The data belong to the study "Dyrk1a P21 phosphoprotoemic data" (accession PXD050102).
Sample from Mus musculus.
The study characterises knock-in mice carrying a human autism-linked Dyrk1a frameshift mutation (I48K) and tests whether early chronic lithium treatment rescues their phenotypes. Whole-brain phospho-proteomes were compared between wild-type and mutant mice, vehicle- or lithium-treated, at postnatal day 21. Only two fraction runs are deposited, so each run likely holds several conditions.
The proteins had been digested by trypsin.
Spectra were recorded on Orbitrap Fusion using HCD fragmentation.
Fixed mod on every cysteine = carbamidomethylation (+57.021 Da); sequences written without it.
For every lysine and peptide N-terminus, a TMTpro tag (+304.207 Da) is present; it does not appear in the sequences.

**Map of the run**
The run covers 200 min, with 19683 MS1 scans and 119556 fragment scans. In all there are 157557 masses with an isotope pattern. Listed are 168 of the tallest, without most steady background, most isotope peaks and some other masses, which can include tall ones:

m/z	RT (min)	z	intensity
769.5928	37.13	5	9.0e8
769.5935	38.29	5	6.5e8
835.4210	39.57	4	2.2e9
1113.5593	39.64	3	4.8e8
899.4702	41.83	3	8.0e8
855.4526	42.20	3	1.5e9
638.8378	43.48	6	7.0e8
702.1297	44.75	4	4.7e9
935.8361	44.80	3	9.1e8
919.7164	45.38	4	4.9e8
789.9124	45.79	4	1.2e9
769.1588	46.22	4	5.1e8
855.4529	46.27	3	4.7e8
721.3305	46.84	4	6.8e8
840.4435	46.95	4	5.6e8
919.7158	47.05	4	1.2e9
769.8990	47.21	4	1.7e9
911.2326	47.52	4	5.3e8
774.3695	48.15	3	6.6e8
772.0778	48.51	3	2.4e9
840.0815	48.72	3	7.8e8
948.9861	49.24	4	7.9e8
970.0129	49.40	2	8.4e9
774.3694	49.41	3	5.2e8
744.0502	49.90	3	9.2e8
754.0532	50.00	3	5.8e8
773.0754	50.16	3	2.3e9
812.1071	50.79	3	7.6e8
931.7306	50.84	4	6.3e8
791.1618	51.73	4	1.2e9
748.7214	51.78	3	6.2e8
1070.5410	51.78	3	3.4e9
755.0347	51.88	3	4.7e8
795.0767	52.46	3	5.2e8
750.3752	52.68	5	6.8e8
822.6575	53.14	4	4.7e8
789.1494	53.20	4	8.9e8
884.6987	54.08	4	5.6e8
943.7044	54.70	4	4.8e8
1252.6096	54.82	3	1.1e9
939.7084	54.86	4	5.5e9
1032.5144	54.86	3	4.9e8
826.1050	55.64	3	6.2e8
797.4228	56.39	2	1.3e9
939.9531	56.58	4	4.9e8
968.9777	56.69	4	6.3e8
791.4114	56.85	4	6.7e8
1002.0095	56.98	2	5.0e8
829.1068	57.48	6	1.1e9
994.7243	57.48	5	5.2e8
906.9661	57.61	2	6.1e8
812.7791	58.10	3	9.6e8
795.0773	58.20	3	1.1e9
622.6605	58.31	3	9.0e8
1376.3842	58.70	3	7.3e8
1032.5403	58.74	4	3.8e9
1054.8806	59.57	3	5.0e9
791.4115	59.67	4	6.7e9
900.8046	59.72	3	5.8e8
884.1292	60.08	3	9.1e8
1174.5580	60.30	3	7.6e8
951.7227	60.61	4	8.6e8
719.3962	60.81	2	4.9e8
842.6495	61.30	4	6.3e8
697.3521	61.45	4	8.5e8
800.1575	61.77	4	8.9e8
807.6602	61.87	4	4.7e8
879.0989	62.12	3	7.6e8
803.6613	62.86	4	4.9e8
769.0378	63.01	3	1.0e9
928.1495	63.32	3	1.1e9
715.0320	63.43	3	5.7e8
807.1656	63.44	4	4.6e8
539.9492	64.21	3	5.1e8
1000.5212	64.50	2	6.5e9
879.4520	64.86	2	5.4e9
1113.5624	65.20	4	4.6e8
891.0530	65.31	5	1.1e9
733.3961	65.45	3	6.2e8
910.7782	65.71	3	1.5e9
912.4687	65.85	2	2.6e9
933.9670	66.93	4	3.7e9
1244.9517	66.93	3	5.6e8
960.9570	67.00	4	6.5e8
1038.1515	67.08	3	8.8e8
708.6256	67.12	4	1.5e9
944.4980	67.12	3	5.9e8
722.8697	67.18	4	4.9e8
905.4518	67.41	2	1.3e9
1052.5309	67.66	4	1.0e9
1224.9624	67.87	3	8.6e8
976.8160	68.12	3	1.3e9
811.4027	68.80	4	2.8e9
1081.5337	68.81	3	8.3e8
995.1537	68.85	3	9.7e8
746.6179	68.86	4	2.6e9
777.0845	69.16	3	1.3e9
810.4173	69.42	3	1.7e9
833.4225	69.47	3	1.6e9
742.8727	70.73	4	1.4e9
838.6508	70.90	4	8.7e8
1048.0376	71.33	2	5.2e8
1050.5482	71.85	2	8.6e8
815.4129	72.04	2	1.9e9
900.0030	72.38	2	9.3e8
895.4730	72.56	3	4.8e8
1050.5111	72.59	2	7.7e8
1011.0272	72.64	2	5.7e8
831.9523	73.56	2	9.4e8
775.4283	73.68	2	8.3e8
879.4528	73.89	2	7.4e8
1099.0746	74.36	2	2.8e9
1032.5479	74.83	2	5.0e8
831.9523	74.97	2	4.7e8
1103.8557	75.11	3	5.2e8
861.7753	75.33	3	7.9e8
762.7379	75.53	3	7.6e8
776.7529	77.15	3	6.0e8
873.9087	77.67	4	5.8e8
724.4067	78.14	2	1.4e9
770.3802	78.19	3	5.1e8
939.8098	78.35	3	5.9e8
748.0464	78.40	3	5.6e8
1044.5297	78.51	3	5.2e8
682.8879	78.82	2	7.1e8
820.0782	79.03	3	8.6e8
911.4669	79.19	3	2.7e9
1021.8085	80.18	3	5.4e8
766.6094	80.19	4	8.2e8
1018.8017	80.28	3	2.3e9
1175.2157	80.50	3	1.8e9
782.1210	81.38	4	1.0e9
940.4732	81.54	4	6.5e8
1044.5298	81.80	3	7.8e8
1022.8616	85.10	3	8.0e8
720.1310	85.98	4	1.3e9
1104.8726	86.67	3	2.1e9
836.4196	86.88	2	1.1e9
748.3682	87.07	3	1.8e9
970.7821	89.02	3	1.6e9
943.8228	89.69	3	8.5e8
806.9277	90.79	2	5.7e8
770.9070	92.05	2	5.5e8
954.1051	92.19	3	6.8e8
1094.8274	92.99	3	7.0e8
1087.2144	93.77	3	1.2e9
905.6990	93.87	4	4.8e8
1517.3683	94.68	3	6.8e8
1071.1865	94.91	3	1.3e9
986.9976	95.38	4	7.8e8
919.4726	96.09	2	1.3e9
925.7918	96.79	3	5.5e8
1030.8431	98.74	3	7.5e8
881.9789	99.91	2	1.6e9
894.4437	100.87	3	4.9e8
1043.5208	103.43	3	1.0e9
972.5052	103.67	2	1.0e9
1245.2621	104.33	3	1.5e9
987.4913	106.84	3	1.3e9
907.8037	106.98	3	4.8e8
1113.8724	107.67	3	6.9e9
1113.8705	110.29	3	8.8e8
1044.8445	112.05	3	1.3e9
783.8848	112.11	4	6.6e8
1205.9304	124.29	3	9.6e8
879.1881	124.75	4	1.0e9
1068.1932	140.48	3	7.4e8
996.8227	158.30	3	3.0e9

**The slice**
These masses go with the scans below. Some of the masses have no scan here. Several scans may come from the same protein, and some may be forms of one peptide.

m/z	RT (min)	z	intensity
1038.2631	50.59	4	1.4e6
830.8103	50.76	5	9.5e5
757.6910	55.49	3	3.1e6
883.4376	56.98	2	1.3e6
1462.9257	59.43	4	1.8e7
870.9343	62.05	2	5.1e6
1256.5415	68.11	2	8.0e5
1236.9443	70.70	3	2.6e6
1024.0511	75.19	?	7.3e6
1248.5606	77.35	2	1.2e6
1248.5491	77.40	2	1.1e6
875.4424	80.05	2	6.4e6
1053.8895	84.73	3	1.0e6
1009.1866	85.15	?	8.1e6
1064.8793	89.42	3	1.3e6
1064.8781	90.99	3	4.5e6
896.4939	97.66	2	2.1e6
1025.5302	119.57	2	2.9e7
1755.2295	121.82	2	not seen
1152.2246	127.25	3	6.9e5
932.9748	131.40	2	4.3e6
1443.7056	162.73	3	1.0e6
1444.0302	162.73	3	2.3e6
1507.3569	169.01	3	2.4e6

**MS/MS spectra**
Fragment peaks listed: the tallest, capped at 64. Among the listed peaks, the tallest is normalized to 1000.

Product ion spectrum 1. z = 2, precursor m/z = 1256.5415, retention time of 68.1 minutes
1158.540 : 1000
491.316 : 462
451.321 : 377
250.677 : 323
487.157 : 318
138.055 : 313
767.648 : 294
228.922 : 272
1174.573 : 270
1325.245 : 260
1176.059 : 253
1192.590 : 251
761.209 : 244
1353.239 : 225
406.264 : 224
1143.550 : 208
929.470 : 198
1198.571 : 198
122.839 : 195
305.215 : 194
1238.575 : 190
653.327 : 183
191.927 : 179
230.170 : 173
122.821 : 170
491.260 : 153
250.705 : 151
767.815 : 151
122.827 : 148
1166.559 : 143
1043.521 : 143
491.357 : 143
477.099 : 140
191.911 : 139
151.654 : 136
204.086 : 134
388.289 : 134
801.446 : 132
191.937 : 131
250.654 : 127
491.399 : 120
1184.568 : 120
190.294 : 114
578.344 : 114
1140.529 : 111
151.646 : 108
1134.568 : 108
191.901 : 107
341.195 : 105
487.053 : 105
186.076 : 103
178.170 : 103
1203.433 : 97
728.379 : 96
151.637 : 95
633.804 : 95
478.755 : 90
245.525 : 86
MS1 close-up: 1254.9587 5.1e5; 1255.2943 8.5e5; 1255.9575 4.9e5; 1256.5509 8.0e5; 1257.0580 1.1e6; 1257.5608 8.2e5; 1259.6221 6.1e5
Best candidate: TSCLYNDPEM[Oxidation]SS[Phospho]M[Oxidation]EK
Confidence: possible
Could also be: TSCLYNDPEM[Oxidation]S[Phospho]SM[Oxidation]EK [possible]
The fragments leave the site open.
Ion assignments under the best match: {"305.215": "tag ion", "406.264": "b1", "451.321": "y1", "653.327": "b3", "929.470": "b5", "1043.521": "b6", "1140.529": "b7-18", "1158.540": "b7", "1238.575": "b8-17"}

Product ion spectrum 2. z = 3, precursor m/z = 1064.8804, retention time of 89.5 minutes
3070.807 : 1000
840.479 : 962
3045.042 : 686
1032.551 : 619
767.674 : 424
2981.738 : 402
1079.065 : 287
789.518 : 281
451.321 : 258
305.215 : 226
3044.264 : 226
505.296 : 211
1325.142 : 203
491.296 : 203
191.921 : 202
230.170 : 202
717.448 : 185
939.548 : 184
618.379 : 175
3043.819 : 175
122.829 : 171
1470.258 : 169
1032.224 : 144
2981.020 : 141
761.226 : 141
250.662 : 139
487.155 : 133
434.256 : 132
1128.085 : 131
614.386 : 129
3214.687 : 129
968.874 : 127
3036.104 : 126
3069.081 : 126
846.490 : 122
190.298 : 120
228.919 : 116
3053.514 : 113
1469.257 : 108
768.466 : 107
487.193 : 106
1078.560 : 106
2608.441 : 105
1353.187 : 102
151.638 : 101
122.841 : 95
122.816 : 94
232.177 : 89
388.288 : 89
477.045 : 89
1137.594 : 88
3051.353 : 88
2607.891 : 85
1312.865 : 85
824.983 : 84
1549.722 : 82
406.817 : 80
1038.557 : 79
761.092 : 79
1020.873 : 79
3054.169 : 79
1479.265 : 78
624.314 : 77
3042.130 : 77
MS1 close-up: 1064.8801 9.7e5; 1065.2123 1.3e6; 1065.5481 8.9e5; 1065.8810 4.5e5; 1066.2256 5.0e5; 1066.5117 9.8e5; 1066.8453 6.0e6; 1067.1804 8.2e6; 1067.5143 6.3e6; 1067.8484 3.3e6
Best candidate: EAIVES[Phospho]DSEAENYKVPEYK
Confidence: possible
Could also be: EAIVESDS[Phospho]EAENYKVPEYK [possible]
The fragments leave the site open.
Ion assignments under the best match: {"305.215": "tag ion", "434.256": "b1", "451.321": "y1", "505.296": "b2", "614.386": "y2", "618.379": "b3", "717.448": "b4", "824.983": "y8^2", "840.479": "y4", "846.490": "b5", "939.548": "y5", "1032.224": "precursor-98^3", "1078.560": "b14-98^2", "1128.085": "b15-98^2"}

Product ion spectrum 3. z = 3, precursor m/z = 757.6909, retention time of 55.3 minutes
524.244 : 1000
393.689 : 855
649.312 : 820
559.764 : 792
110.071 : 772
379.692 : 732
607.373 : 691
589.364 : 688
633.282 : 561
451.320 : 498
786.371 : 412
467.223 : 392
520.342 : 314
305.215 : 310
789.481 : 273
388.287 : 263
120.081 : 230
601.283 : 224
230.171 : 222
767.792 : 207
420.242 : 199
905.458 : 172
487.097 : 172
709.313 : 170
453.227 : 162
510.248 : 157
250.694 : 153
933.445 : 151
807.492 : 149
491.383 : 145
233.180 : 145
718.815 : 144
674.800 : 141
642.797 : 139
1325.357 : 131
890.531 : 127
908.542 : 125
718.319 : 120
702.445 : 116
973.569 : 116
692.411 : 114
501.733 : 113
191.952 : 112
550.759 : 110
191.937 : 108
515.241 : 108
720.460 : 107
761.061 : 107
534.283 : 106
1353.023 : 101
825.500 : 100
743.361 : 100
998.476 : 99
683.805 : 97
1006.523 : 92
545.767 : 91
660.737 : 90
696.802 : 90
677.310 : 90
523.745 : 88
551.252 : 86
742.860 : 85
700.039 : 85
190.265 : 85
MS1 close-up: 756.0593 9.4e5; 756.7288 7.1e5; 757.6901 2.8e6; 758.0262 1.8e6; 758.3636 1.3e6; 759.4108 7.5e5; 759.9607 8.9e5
Best candidate: DNDHFNAM[Oxidation]TSLSS[Phospho]K
Confidence: probable
Ion assignments: {"110.071": "imm(H)", "120.081": "imm(F)", "305.215": "tag ion", "393.689": "b4^2", "420.242": "b1", "451.320": "y1", "467.223": "b5^2", "515.241": "b6-18^2", "520.342": "y2-98", "524.244": "b6^2", "534.283": "b2", "550.759": "b7-18^2", "551.252": "b7-17^2", "559.764": "b7^2", "607.373": "y3-98", "633.282": "b8^2", "649.312": "b3", "674.800": "b9-18^2", "683.805": "b9^2", "718.319": "b10-18^2", "718.815": "b10-17^2", "720.460": "y4-98", "743.361": "y10^2", "786.371": "b4", "807.492": "y5-98", "908.542": "y6-98", "933.445": "b5", "1006.523": "y6"}

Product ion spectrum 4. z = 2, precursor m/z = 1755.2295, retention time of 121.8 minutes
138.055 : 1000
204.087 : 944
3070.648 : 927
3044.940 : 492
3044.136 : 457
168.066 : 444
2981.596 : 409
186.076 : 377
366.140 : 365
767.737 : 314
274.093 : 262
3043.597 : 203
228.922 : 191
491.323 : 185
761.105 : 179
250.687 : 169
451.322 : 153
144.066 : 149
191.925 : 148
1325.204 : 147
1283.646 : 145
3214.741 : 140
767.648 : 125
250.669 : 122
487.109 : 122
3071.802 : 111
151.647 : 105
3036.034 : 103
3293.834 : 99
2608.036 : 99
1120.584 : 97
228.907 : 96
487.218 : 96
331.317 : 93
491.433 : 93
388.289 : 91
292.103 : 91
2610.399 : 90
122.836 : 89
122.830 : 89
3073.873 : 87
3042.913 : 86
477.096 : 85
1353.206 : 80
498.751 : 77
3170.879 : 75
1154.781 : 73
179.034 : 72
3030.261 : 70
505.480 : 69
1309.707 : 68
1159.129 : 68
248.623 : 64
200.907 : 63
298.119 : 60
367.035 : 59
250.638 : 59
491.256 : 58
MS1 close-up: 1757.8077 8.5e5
Best candidate: unassigned

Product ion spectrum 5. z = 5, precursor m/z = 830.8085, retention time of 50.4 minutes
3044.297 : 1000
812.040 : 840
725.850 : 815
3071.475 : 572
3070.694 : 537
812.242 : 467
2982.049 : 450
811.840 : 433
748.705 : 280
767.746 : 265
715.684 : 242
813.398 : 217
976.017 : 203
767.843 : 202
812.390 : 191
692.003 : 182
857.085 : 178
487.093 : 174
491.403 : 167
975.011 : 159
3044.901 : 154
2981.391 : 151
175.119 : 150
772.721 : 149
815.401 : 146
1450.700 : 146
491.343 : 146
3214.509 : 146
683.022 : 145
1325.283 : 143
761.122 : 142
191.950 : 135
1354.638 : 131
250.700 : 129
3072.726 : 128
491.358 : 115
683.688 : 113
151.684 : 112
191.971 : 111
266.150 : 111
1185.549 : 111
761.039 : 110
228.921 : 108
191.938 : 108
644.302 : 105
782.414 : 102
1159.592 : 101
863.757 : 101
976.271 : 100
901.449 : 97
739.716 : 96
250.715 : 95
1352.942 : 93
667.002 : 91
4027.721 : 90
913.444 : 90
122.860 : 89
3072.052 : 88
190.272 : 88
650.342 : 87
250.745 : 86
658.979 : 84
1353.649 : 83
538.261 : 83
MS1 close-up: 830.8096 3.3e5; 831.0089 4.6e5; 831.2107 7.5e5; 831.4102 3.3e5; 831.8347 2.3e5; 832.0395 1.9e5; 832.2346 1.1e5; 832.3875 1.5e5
Best candidate: KDS[Phospho]AESHSSGHYVAVAQSGLPPASGQTPAPEQDR
Confidence: unlikely
Could also be: KDSAES[Phospho]HSSGHYVAVAQSGLPPASGQTPAPEQDR [unlikely]; KDSAESHSSGHY[Phospho]VAVAQSGLPPASGQTPAPEQDR [unlikely]; KDSAESHS[Phospho]SGHYVAVAQSGLPPASGQTPAPEQDR [unlikely]
The fragments leave the site open.
Ion assignments under the best match: {"175.119": "y1", "644.302": "y5", "658.979": "b12^3", "692.003": "b13^3", "715.684": "b14^3", "725.850": "y14^2", "748.705": "b15^3", "812.390": "y7", "913.444": "y8", "1185.549": "y11", "1353.649": "y13", "1450.700": "y14"}

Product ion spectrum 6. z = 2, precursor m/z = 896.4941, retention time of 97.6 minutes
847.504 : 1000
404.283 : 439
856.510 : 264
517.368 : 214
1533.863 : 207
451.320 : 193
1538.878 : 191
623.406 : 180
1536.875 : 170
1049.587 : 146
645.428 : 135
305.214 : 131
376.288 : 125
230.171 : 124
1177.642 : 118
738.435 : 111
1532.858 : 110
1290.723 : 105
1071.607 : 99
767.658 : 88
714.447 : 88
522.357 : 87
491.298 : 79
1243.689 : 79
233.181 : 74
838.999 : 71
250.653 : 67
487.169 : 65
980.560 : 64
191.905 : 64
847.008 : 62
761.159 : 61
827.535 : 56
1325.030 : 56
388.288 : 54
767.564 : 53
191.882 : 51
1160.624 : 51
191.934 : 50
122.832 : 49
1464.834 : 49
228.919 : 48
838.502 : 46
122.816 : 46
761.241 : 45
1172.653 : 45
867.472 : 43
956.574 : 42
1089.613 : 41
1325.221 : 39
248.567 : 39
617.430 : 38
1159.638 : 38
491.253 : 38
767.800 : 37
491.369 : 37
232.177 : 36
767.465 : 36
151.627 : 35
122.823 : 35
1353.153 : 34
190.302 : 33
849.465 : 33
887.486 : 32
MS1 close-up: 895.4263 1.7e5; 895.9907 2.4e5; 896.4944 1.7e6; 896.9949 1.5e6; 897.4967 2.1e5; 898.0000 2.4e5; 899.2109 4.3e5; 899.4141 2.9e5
Best candidate: VIQS[Phospho]LEDTAK
Confidence: confident
Ion assignments: {"305.214": "tag ion", "376.288": "a1", "404.283": "b1", "451.320": "y1", "517.368": "b2", "522.357": "y2", "617.430": "a3", "623.406": "y3", "645.428": "b3", "714.447": "b4-98", "738.435": "y4", "827.535": "b5-98", "847.504": "precursor-98^2", "849.465": "y5-18", "867.472": "y5", "887.486": "precursor-18^2", "956.574": "b6-98", "980.560": "y6", "1049.587": "y7-98", "1071.607": "b7-98", "1172.653": "b8-98", "1177.642": "y8-98", "1243.689": "b9-98", "1290.723": "y9-98"}

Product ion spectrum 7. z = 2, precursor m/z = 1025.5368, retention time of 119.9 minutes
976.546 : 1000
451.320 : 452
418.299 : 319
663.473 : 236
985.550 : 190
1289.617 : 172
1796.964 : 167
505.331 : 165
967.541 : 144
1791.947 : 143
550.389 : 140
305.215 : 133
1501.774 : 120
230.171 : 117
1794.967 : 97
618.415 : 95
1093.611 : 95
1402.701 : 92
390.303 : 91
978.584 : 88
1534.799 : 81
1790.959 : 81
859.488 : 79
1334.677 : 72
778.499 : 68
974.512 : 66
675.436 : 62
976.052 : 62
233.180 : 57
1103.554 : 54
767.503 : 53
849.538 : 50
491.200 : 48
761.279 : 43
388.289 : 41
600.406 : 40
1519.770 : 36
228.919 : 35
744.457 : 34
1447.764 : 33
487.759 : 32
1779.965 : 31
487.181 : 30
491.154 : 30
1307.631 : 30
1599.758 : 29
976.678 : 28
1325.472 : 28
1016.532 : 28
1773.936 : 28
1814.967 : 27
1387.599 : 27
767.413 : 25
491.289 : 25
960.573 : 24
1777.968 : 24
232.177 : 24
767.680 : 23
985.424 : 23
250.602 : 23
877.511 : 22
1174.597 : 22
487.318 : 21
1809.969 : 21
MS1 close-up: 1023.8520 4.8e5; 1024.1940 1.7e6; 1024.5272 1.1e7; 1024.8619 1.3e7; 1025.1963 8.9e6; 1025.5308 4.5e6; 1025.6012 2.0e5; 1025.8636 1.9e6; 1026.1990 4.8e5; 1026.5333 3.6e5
Best candidate: LSLGS[Phospho]DDEADLVK
Confidence: confident
Ion assignments: {"305.215": "tag ion", "390.303": "a1", "418.299": "b1", "451.320": "y1", "487.318": "b2-18", "505.331": "b2", "550.389": "y2", "600.406": "b3-18", "618.415": "b3", "663.473": "y3", "675.436": "b4", "744.457": "b5-98", "778.499": "y4", "849.538": "y5", "859.488": "b6-98", "960.573": "y6-18", "974.512": "b7-98", "976.546": "precursor-98^2", "978.584": "y6", "1016.532": "precursor-18^2", "1093.611": "y7", "1103.554": "b8-98", "1174.597": "b9-98", "1289.617": "b10-98", "1334.677": "y10-98", "1387.599": "b10", "1402.701": "b11-98", "1447.764": "y11-98", "1501.774": "b12-98", "1534.799": "y12-98", "1599.758": "b12"}

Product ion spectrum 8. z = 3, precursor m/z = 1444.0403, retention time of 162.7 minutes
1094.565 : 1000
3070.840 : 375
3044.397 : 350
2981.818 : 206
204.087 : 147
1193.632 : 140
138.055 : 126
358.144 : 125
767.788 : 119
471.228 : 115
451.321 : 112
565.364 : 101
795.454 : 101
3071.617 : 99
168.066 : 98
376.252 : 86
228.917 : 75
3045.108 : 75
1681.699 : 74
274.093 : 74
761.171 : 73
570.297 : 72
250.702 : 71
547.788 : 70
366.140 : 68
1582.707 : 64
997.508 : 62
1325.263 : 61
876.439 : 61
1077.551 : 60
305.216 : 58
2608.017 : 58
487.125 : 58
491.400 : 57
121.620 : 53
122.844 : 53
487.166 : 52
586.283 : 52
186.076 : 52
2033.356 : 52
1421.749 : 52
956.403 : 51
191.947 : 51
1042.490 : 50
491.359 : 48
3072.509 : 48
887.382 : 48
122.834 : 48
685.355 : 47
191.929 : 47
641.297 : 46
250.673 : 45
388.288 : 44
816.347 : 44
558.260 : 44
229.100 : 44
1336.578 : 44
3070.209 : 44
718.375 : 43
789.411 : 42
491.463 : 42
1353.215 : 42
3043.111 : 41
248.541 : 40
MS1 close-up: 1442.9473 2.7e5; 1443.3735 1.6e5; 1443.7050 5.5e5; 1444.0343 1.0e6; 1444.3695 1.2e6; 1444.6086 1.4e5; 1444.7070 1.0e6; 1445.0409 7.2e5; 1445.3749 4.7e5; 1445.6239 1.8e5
Best candidate: AGS[Phospho]TDASSEEDFVLTSPMEIVTQQDIVPSDTENK isolated at M+1
Confidence: possible
Could also be: AGST[Phospho]DASSEEDFVLTSPMEIVTQQDIVPSDTENK isolated at M+1 [unlikely]
The fragments leave the site open.
Ion assignments under the best match: {"305.216": "tag ion", "358.144": "PME internal", "376.252": "b1", "451.321": "y1", "471.228": "PMEI internal", "547.788": "y7^2", "565.364": "y2", "570.297": "PMEIV internal", "718.375": "b5-98", "789.411": "b6-98", "795.454": "y4", "816.347": "b5", "876.439": "b7-98", "887.382": "b6", "956.403": "b7-18", "997.508": "y6", "1077.551": "y7-17", "1094.565": "y7", "1193.632": "y8", "1336.578": "b11-98", "1421.749": "y10", "1582.707": "b13-98"}

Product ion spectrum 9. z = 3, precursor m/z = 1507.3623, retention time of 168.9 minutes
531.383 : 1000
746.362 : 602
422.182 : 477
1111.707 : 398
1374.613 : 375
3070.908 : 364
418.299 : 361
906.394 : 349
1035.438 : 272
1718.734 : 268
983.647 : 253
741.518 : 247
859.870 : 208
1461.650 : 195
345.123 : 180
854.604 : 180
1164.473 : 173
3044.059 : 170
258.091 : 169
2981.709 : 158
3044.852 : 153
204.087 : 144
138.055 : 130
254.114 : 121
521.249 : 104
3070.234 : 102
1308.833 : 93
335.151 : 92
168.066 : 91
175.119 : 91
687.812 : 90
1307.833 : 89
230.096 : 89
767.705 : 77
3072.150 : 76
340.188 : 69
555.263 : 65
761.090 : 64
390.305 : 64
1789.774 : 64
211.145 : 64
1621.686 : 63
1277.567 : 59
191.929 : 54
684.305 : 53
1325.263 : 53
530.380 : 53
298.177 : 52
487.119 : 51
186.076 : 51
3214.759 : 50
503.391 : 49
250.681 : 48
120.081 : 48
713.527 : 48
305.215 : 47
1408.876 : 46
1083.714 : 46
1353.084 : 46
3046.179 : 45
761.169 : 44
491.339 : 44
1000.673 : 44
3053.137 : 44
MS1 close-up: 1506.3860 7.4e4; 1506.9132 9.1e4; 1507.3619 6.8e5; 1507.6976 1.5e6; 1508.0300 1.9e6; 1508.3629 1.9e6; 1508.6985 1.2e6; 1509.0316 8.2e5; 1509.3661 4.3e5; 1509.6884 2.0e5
Best candidate: LIPLLEQPVTEDDS[Phospho]EEEFFDAPCSPLEECPQVSCR
Confidence: probable
Ion assignments: {"120.081": "imm(F)", "175.119": "y1", "211.145": "IP internal", "230.096": "PC-28 internal", "258.091": "PC internal", "298.177": "PVT internal", "305.215": "tag ion", "335.151": "y2", "340.188": "PLE internal", "345.123": "PCS internal", "390.305": "a1", "418.299": "b1", "422.182": "y3", "503.391": "a2", "521.249": "y4", "531.383": "b2", "555.263": "PCSPL internal", "684.305": "PCSPLE internal", "687.812": "y11^2", "713.527": "a4", "741.518": "b4", "746.362": "y6", "854.604": "b5", "859.870": "y14^2", "906.394": "y7", "983.647": "b6", "1035.438": "y8", "1083.714": "a7", "1111.707": "b7", "1164.473": "y9", "1277.567": "y10", "1307.833": "b9", "1308.833": "b9 M+1", "1374.613": "y11", "1408.876": "b10", "1461.650": "y12", "1621.686": "y13", "1718.734": "y14", "1789.774": "y15"}

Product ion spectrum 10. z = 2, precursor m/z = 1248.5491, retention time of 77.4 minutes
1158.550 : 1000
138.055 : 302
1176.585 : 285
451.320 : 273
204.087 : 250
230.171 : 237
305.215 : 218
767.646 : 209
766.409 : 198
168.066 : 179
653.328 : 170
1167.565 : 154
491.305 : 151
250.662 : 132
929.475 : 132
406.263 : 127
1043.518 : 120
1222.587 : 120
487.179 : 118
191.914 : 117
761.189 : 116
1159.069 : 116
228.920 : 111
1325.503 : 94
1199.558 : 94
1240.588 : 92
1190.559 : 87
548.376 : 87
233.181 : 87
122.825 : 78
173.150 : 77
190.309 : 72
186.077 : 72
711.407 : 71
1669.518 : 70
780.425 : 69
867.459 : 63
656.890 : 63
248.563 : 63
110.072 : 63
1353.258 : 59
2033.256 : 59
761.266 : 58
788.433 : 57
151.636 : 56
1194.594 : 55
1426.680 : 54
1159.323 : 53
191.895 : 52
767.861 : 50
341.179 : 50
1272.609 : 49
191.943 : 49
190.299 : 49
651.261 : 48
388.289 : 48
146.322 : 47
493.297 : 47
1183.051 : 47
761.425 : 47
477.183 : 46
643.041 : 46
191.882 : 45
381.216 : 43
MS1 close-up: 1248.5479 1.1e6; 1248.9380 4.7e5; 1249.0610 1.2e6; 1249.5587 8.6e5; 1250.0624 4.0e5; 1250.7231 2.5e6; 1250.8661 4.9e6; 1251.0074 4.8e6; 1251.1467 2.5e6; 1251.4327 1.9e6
Best candidate: TSCLYNDPEM[Oxidation]SS[Phospho]MEK
Confidence: probable
Could also be: TSCLYNDPEM[Oxidation]S[Phospho]SMEK [unlikely]
The fragments leave the site open.
Ion assignments under the best match: {"305.215": "tag ion", "406.263": "b1", "451.320": "y1", "493.297": "b2", "653.328": "b3", "711.407": "y3", "766.409": "b4", "780.425": "y4-98", "867.459": "y5-98", "929.475": "b5", "1043.518": "b6", "1158.550": "b7", "1199.558": "precursor-98^2", "1240.588": "y8-98"}

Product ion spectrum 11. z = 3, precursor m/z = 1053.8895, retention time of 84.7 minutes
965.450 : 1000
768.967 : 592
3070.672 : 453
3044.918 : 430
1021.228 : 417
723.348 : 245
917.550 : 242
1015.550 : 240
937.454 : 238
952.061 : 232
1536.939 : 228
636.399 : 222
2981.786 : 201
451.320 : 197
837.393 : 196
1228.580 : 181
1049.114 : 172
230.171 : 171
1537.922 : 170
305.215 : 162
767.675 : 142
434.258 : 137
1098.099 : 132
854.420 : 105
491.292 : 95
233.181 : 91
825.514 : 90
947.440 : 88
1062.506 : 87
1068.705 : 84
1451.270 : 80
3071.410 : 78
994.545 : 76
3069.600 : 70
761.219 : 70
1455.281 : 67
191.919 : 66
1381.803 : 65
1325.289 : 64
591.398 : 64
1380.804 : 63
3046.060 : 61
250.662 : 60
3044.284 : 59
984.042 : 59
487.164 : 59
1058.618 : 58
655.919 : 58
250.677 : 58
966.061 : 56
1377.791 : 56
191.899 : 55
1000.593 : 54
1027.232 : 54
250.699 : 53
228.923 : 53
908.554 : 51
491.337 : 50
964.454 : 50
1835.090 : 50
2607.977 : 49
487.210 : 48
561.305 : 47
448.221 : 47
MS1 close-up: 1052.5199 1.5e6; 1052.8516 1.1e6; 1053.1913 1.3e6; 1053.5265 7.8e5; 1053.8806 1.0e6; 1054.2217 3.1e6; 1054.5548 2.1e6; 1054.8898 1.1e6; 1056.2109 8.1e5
Best candidate: ESSDNQPPS[Phospho]PSLPEELKGQK
Confidence: confident
Ion assignments: {"305.215": "tag ion", "434.258": "b1", "451.320": "y1", "591.398": "y5^2", "636.399": "y3", "655.919": "y6^2", "723.348": "b4", "768.967": "y8^2", "825.514": "y9^2", "837.393": "b5", "908.554": "y11-18^2", "917.550": "y11^2", "937.454": "a6", "947.440": "b6-18", "952.061": "y12-98^2", "965.450": "b6", "1000.593": "y13-98^2", "1021.228": "precursor-98^3", "1049.114": "y14-98^2", "1062.506": "b7", "1068.705": "y4", "1098.099": "y14^2", "1228.580": "b9-98", "1536.939": "y8"}

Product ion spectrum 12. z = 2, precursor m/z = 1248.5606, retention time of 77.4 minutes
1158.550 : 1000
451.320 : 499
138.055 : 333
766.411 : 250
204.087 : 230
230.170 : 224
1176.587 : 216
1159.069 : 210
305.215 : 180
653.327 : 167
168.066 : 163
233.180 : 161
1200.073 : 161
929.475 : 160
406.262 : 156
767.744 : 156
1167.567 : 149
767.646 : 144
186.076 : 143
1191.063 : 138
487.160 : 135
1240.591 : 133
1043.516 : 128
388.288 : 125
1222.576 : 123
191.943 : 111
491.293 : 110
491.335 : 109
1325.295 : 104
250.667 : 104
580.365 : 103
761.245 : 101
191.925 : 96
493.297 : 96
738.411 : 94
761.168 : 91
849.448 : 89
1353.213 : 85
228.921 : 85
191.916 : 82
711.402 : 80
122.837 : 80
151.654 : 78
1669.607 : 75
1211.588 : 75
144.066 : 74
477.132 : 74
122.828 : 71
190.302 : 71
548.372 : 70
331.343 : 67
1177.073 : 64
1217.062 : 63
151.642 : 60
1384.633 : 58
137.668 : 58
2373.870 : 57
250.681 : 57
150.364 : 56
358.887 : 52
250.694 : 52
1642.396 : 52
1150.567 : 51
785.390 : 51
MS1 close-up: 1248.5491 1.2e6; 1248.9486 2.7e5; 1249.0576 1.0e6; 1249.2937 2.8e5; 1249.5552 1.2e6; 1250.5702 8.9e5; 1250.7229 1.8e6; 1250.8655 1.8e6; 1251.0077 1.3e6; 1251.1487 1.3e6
Same precursor as scan 10 and at about the same time. A modification may sit on another residue here, which would move the fragments between the two sites. The peaks in common include that scan's b2, b3, b4, b5, b6, b7, y1 and y3.
Best candidate: TSCLYNDPEM[Oxidation]S[Phospho]SMEK
Confidence: possible
Could also be: TSCLYNDPEM[Oxidation]SS[Phospho]MEK [possible]
The fragments leave the site open.
Ion assignments under the best match: {"305.215": "tag ion", "406.262": "b1", "451.320": "y1", "493.297": "b2", "580.365": "y2", "653.327": "b3", "711.402": "y3", "738.411": "a4", "766.411": "b4", "929.475": "b5", "1043.516": "b6", "1158.550": "b7", "1240.591": "y8-98", "1384.633": "b9"}

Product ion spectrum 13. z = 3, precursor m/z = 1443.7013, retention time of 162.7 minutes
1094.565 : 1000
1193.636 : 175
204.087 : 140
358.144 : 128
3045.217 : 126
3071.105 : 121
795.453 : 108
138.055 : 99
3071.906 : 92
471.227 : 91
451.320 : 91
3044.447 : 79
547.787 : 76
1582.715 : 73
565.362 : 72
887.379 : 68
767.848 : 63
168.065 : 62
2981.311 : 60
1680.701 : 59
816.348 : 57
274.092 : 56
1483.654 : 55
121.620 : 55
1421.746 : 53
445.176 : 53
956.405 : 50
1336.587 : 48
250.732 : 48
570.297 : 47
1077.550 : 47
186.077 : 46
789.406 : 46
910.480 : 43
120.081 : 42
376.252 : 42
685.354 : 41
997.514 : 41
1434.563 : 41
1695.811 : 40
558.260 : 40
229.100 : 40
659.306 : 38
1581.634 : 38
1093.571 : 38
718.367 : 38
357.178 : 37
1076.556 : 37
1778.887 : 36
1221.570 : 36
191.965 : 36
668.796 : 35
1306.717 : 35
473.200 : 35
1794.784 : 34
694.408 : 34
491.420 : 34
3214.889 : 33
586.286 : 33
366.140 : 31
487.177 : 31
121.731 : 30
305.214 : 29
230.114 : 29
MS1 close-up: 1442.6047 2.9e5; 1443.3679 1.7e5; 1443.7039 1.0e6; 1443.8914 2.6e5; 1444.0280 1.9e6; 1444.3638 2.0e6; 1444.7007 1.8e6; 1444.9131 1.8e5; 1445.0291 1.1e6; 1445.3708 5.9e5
Best candidate: AGS[Phospho]TDASSEEDFVLTSPMEIVTQQDIVPSDTENK
Confidence: possible
Could also be: AGST[Phospho]DASSEEDFVLTSPMEIVTQQDIVPSDTENK [unlikely]
The fragments leave the site open.
Ion assignments under the best match: {"120.081": "imm(F)", "229.100": "PM internal", "230.114": "TQ internal", "305.214": "tag ion", "357.178": "QDI internal", "358.144": "PME internal", "376.252": "b1", "445.176": "SPME internal", "451.320": "y1", "471.227": "PMEI internal", "473.200": "TQQD internal", "547.787": "y7^2", "565.362": "y2", "570.297": "PMEIV internal", "694.408": "y3", "718.367": "b5-98", "789.406": "b6-98", "795.453": "y4", "816.348": "b5", "887.379": "b6", "910.480": "y5", "956.405": "b7-18", "997.514": "y6", "1076.556": "y7-18", "1077.550": "y7-17", "1094.565": "y7", "1193.636": "y8", "1306.717": "y9", "1336.587": "b11-98", "1421.746": "y10", "1434.563": "b11", "1483.654": "b12-98", "1581.634": "b12", "1582.715": "b13-98", "1680.701": "b13", "1695.811": "b14-98"}

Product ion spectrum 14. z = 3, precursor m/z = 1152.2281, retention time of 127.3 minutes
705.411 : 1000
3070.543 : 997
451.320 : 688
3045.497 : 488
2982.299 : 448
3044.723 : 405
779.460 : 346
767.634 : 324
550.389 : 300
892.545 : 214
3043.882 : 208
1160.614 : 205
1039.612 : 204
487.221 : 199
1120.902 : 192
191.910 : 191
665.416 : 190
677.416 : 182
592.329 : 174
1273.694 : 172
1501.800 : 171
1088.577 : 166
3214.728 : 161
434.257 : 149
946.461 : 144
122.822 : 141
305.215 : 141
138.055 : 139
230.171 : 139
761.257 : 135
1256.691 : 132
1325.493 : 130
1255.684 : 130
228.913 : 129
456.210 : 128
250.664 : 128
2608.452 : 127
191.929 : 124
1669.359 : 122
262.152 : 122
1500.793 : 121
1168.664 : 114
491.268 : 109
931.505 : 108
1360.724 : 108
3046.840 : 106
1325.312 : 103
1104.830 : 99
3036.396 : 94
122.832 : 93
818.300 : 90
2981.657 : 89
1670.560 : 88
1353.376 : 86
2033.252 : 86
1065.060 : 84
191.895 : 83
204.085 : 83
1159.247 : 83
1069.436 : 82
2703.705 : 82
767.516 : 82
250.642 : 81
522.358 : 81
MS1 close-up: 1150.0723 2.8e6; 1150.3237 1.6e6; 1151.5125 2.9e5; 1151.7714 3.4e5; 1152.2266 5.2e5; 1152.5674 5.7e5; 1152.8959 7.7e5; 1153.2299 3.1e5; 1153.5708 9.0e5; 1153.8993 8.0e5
Best candidate: ETGLPETQLSGT[Phospho]PDTCQSEFLNDVK
Confidence: likely
Could also be: ETGLPETQLSGTPDT[Phospho]CQSEFLNDVK [unlikely]
The fragments leave the site open.
Ion assignments under the best match: {"305.215": "tag ion", "434.257": "b1", "451.320": "y1", "456.210": "PETQ internal", "550.389": "y2", "592.329": "b3", "665.416": "y3", "677.416": "a4", "705.411": "b4", "779.460": "y4", "892.545": "y5", "931.505": "b6", "1039.612": "y6", "1160.614": "b8", "1168.664": "y7", "1255.684": "y8", "1256.691": "y8 M+1", "1273.694": "b9", "1360.724": "b10", "1500.793": "b12-98", "1501.800": "b12-98 M+1"}

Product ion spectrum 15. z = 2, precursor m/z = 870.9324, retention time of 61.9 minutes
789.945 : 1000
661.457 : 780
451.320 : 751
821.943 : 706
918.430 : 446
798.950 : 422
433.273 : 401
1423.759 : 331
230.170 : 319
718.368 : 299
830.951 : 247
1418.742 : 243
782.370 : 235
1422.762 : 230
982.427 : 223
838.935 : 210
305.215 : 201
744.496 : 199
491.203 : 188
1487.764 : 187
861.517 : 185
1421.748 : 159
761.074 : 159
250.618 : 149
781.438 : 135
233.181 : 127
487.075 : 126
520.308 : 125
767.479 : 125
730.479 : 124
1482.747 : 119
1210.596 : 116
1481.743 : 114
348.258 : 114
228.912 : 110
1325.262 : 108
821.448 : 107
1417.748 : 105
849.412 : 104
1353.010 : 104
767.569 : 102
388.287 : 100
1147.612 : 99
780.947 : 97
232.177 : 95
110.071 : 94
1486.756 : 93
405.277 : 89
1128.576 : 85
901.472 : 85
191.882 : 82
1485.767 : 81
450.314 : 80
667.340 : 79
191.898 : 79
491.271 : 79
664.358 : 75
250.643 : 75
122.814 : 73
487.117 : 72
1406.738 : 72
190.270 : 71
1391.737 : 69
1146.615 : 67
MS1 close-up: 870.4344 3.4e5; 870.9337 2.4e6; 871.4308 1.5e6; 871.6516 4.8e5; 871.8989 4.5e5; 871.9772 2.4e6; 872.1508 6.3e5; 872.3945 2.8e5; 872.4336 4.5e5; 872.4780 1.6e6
Best candidate: QSM[Oxidation]DMS[Phospho]PIK
Confidence: confident
Ion assignments: {"305.215": "tag ion", "405.277": "a1", "433.273": "b1", "451.320": "y1", "520.308": "b2", "661.457": "y3", "667.340": "b3", "718.368": "b4-64", "730.479": "y4-98", "782.370": "b4", "821.943": "precursor-98^2", "838.935": "precursor-64^2", "849.412": "b5-64", "861.517": "y5-98", "982.427": "b6-98"}

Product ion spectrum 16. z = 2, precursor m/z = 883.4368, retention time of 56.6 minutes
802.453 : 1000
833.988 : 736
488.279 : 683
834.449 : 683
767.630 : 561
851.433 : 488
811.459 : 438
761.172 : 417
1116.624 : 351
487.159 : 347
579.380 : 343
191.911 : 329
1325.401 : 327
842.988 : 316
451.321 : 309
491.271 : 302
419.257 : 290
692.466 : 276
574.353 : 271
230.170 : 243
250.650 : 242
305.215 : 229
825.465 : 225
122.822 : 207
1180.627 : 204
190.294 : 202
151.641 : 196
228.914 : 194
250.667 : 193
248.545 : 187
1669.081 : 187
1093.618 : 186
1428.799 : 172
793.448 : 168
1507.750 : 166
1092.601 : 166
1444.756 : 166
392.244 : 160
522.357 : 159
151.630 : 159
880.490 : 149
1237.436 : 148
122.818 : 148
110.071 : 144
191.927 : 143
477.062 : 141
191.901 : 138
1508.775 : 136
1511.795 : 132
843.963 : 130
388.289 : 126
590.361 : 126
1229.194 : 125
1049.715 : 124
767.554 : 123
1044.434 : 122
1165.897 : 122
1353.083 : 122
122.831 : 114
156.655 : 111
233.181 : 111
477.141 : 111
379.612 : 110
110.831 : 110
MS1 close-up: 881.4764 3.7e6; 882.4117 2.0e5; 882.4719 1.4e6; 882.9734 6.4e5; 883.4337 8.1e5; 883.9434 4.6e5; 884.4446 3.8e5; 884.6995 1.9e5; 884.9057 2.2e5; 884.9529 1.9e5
Best candidate: NS[Phospho]PM[Oxidation]EDLGAK
Confidence: confident
Ion assignments: {"305.215": "tag ion", "419.257": "b1", "451.321": "y1", "488.279": "b2-98", "522.357": "y2", "579.380": "y3", "692.466": "y4", "834.449": "precursor-98^2", "1116.624": "y8-64", "1180.627": "y8"}

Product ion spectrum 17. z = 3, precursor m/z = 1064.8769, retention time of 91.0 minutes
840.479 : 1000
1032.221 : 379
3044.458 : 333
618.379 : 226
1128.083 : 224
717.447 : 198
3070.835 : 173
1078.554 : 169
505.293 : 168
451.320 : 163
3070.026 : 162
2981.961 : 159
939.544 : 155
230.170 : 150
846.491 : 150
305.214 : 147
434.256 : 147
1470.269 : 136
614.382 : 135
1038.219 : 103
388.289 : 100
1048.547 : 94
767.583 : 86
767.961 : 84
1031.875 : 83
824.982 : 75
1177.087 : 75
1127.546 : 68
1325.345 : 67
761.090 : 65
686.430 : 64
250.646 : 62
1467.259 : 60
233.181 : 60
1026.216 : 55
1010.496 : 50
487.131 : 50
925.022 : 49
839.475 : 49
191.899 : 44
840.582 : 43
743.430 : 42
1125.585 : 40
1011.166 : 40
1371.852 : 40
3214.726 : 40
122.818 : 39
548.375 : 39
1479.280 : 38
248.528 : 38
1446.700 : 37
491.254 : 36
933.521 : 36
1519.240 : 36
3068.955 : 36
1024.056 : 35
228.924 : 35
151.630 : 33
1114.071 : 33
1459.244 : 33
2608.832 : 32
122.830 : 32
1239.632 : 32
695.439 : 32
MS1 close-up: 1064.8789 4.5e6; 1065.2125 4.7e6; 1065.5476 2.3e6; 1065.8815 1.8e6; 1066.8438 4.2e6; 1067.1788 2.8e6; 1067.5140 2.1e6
Best candidate: EAIVESDS[Phospho]EAENYKVPEYK
Confidence: confident
Ion assignments: {"305.214": "tag ion", "434.256": "b1", "451.320": "y1", "505.293": "b2", "614.382": "y2", "618.379": "b3", "686.430": "y6^2", "695.439": "YKV internal", "717.447": "b4", "743.430": "y3", "767.961": "y7^2", "824.982": "y8^2", "840.479": "y4", "846.491": "b5", "925.022": "y10^2", "933.521": "b6", "939.544": "y5", "1024.056": "y12-98^2", "1032.221": "precursor-98^3", "1048.547": "b7", "1078.554": "b14-98^2", "1127.546": "b14^2", "1128.083": "b15-98^2", "1177.087": "b15^2", "1371.852": "y6", "1446.700": "b11-98"}

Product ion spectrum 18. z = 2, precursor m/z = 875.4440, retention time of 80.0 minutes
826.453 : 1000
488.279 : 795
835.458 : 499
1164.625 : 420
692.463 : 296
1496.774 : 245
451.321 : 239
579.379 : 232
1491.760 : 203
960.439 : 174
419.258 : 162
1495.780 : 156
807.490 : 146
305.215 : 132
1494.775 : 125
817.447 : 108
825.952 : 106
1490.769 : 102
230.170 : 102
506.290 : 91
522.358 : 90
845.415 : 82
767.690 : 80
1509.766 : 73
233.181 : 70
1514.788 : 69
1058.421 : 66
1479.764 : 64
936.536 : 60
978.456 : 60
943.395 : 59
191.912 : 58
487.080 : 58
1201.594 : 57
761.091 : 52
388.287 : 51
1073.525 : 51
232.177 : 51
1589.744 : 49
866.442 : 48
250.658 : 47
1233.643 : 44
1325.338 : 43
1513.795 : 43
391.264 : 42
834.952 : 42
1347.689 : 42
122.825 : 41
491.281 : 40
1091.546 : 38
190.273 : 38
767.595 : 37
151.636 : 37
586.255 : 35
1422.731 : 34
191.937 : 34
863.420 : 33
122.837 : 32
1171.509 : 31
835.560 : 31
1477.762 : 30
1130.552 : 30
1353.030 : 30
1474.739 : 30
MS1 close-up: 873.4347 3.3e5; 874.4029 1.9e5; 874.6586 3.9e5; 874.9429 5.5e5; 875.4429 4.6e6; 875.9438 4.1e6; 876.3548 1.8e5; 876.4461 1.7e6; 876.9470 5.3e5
Relative to scan 16, the neutral mass is about 15.99 Da lighter. Recurring here: that scan's b1, y1, y2, y3 and y4. Moved by the same mass: scan 16's y8 to 1164.625.
Best candidate: NS[Phospho]PMEDLGAK
Confidence: confident
Ion assignments: {"305.215": "tag ion", "391.264": "a1", "419.258": "b1", "451.321": "y1", "488.279": "b2-98", "522.358": "y2", "579.379": "y3", "586.255": "b2", "692.463": "y4", "807.490": "y5", "826.453": "precursor-98^2", "845.415": "b5-98", "866.442": "precursor-18^2", "936.536": "y6", "943.395": "b5", "960.439": "b6-98", "1058.421": "b6", "1073.525": "b7-98", "1130.552": "b8-98", "1164.625": "y8", "1171.509": "b7", "1201.594": "b9-98", "1233.643": "y9-98"}

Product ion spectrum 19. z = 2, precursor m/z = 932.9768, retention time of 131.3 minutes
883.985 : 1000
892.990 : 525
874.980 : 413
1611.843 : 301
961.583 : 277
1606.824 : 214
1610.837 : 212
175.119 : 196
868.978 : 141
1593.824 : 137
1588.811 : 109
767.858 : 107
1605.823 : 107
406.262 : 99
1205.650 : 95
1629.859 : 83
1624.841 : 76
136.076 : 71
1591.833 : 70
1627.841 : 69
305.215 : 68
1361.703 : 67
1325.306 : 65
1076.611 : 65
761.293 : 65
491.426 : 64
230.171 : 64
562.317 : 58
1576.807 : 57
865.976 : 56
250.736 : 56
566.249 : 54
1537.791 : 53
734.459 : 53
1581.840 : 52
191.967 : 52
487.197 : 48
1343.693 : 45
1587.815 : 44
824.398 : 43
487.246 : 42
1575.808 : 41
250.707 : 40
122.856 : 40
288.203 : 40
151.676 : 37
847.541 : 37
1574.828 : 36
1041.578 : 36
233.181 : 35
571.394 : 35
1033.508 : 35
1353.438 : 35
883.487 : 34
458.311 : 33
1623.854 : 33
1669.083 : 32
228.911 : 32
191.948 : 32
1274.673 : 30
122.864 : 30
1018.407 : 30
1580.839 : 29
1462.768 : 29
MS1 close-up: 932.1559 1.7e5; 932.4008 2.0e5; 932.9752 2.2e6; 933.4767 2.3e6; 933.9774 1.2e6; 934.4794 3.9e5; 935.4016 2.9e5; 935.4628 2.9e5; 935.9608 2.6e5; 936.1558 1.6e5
Best candidate: TSS[Phospho]EDNLYLAVLR
Confidence: likely
Could also be: TS[Phospho]SEDNLYLAVLR [unlikely]
The fragments leave the site open.
Ion assignments under the best match: {"136.076": "imm(Y)", "175.119": "y1", "288.203": "y2", "305.215": "tag ion", "406.262": "b1", "458.311": "y4", "562.317": "b3-98", "571.394": "y5", "734.459": "y6", "847.541": "y7", "883.985": "precursor-98^2", "961.583": "y8", "1018.407": "b6", "1033.508": "b7-98", "1076.611": "y9", "1205.650": "y10", "1274.673": "y11-98", "1361.703": "y12-98"}

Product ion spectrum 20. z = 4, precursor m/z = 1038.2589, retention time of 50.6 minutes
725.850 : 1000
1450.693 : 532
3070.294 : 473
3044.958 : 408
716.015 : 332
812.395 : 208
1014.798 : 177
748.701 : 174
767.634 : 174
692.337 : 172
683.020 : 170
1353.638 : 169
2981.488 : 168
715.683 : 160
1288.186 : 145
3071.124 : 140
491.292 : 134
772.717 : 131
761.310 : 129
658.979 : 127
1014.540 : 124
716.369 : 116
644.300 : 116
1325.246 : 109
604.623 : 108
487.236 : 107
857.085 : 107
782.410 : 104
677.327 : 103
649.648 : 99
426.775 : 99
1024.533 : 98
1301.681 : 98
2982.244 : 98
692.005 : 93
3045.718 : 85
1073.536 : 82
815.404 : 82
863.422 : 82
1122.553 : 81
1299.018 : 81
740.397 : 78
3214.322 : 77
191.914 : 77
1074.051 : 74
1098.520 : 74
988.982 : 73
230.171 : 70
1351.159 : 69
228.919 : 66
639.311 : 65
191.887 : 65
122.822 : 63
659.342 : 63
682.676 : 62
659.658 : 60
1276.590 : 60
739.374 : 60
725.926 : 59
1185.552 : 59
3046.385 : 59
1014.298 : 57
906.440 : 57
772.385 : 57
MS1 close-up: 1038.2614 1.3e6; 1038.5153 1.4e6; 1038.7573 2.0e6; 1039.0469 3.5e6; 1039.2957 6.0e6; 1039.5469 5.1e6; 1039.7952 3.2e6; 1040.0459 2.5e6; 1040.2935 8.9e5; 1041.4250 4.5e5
Best candidate: KDSAES[Phospho]HSSGHYVAVAQSGLPPASGQTPAPEQDR
Confidence: unlikely
Could also be: KDS[Phospho]AESHSSGHYVAVAQSGLPPASGQTPAPEQDR [unlikely]; KDSAESHS[Phospho]SGHYVAVAQSGLPPASGQTPAPEQDR [unlikely]; KDSAESHSS[Phospho]GHYVAVAQSGLPPASGQTPAPEQDR [unlikely]
The fragments leave the site open.
Ion assignments under the best match: {"426.775": "b2^2", "604.623": "b11^3", "644.300": "y5", "658.979": "b12^3", "677.327": "y13^2", "692.005": "b13^3", "692.337": "b13^3 M+1", "715.683": "b14^3", "716.015": "b14^3 M+1", "725.850": "y14^2", "748.701": "b15^3", "772.385": "b16^3", "772.717": "b16^3 M+1", "812.395": "y7", "906.440": "b11^2", "1098.520": "y10", "1122.553": "b15^2", "1185.552": "y11", "1301.681": "b20-98^2", "1353.638": "y13", "1450.693": "y14"}

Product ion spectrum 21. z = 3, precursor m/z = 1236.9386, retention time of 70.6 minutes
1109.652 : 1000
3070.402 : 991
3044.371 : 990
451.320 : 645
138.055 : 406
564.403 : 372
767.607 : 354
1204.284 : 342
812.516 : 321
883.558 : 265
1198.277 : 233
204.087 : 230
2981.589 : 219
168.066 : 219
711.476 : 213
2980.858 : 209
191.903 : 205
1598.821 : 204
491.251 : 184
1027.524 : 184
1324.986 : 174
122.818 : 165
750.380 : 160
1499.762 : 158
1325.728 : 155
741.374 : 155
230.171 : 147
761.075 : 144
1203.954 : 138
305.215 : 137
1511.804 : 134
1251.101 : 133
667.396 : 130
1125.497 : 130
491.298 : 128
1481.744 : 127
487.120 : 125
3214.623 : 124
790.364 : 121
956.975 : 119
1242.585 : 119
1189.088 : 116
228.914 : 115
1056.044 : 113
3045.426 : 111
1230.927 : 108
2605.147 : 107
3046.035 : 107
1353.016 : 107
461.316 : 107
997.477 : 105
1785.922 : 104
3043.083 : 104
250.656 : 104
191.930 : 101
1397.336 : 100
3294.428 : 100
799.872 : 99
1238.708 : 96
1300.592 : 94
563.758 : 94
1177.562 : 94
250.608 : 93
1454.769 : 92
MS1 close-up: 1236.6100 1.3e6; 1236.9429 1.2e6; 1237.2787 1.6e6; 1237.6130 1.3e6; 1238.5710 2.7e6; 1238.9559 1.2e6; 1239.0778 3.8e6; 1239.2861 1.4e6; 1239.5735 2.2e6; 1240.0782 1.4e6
Best candidate: RHS[Phospho]STGDSVGGATPATGSVSGESEPEATFLK isolated at M+1
Confidence: possible
Could also be: RHSSTGDSVGGAT[Phospho]PATGSVSGESEPEATFLK isolated at M+1 [unlikely]; RHSS[Phospho]TGDSVGGATPATGSVSGESEPEATFLK isolated at M+1 [unlikely]; RHSST[Phospho]GDSVGGATPATGSVSGESEPEATFLK isolated at M+1 [unlikely]
The fragments leave the site open.
Ion assignments under the best match: {"305.215": "tag ion", "451.320": "y1", "461.316": "b1", "564.403": "y2", "667.396": "b3-98", "711.476": "y3", "750.380": "b13-98^2", "790.364": "b13-18^2", "812.516": "y4", "883.558": "y5", "956.975": "b18-98^2", "1027.524": "b7-98", "1056.044": "y18^2", "1109.652": "y7", "1125.497": "b7", "1203.954": "precursor-98^3", "1204.284": "precursor-98^3 M+1", "1230.927": "precursor-17^3", "1238.708": "y8", "1251.101": "b24-98^2", "1325.728": "y9", "1454.769": "y10", "1499.762": "b13-98", "1511.804": "y11", "1598.821": "y12"}

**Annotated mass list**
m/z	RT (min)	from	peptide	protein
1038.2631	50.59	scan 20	KDSAES[Phospho]HSSGHYVAVAQSGLPPASGQTPAPEQDR (site uncertain)	Cracd
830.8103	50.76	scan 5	KDS[Phospho]AESHSSGHYVAVAQSGLPPASGQTPAPEQDR (only a guess)	Cracd, if the peptide is right
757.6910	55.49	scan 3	DNDHFNAM[Oxidation]TSLSS[Phospho]K	Vps13a
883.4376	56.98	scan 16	NS[Phospho]PM[Oxidation]EDLGAK	Tbc1d9b
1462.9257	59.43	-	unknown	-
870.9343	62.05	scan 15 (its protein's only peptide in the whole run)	QSM[Oxidation]DMS[Phospho]PIK	Dhx8 (rests on one peptide)
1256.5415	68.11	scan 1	TSCLYNDPEM[Oxidation]SS[Phospho]M[Oxidation]EK (site uncertain)	Prune2
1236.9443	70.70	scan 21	RHS[Phospho]STGDSVGGATPATGSVSGESEPEATFLK isolated at M+1 (site uncertain)	Cracd
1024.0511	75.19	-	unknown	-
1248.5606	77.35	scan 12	TSCLYNDPEM[Oxidation]S[Phospho]SMEK (site uncertain)	Prune2
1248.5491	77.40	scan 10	TSCLYNDPEM[Oxidation]SS[Phospho]MEK (site uncertain)	Prune2
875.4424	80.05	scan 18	NS[Phospho]PMEDLGAK	Tbc1d9b
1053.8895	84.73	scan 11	ESSDNQPPS[Phospho]PSLPEELKGQK	Cracd
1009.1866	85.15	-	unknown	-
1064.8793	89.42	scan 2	EAIVES[Phospho]DSEAENYKVPEYK (site uncertain)	Vps13a
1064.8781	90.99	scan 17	EAIVESDS[Phospho]EAENYKVPEYK	Vps13a
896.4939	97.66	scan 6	VIQS[Phospho]LEDTAK	Tbc1d9b
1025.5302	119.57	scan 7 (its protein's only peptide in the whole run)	LSLGS[Phospho]DDEADLVK	Cttnbp2 (rests on one peptide)
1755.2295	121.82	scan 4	unknown	-
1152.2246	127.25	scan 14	ETGLPETQLSGT[Phospho]PDTCQSEFLNDVK (site uncertain)	Prune2
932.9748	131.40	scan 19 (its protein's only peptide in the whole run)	TSS[Phospho]EDNLYLAVLR (site uncertain)	Plec (rests on one peptide)
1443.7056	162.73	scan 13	AGS[Phospho]TDASSEEDFVLTSPMEIVTQQDIVPSDTENK (site uncertain)	Cracd
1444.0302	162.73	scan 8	AGS[Phospho]TDASSEEDFVLTSPMEIVTQQDIVPSDTENK isolated at M+1 (site uncertain)	Cracd
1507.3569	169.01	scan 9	LIPLLEQPVTEDDS[Phospho]EEEFFDAPCSPLEECPQVSCR	Vps13a

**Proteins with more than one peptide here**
- Scans 1, 10, 12 and 14: 2 peptides of Protein prune homolog 2 (Prune2, Q52KR3). These scans cover residues 2565-2589 and 3060-3074 of its 3084 residues.
- Scans 2, 3, 9 and 17: 3 peptides of Intermembrane lipid transfer protein VPS13A (Vps13a, Q5H8C4). These scans cover residues 822-856, 1805-1823 and 1917-1930 of its 3166 residues.
- Scans 6, 16 and 18: 2 peptides of TBC1 domain family member 9B (Tbc1d9b, Q5SVR0). These scans cover residues 463-472 and 794-803 of its 1263 residues.
- Scans 8, 11, 13, 20 and 21: 4 peptides of Capping protein-inhibiting regulator of actin dynamics (Cracd, Q5PR69). These scans cover residues 62-95, 932-962, 979-1012 and 1068-1087 of its 1291 residues. Scan 5 may belong here too.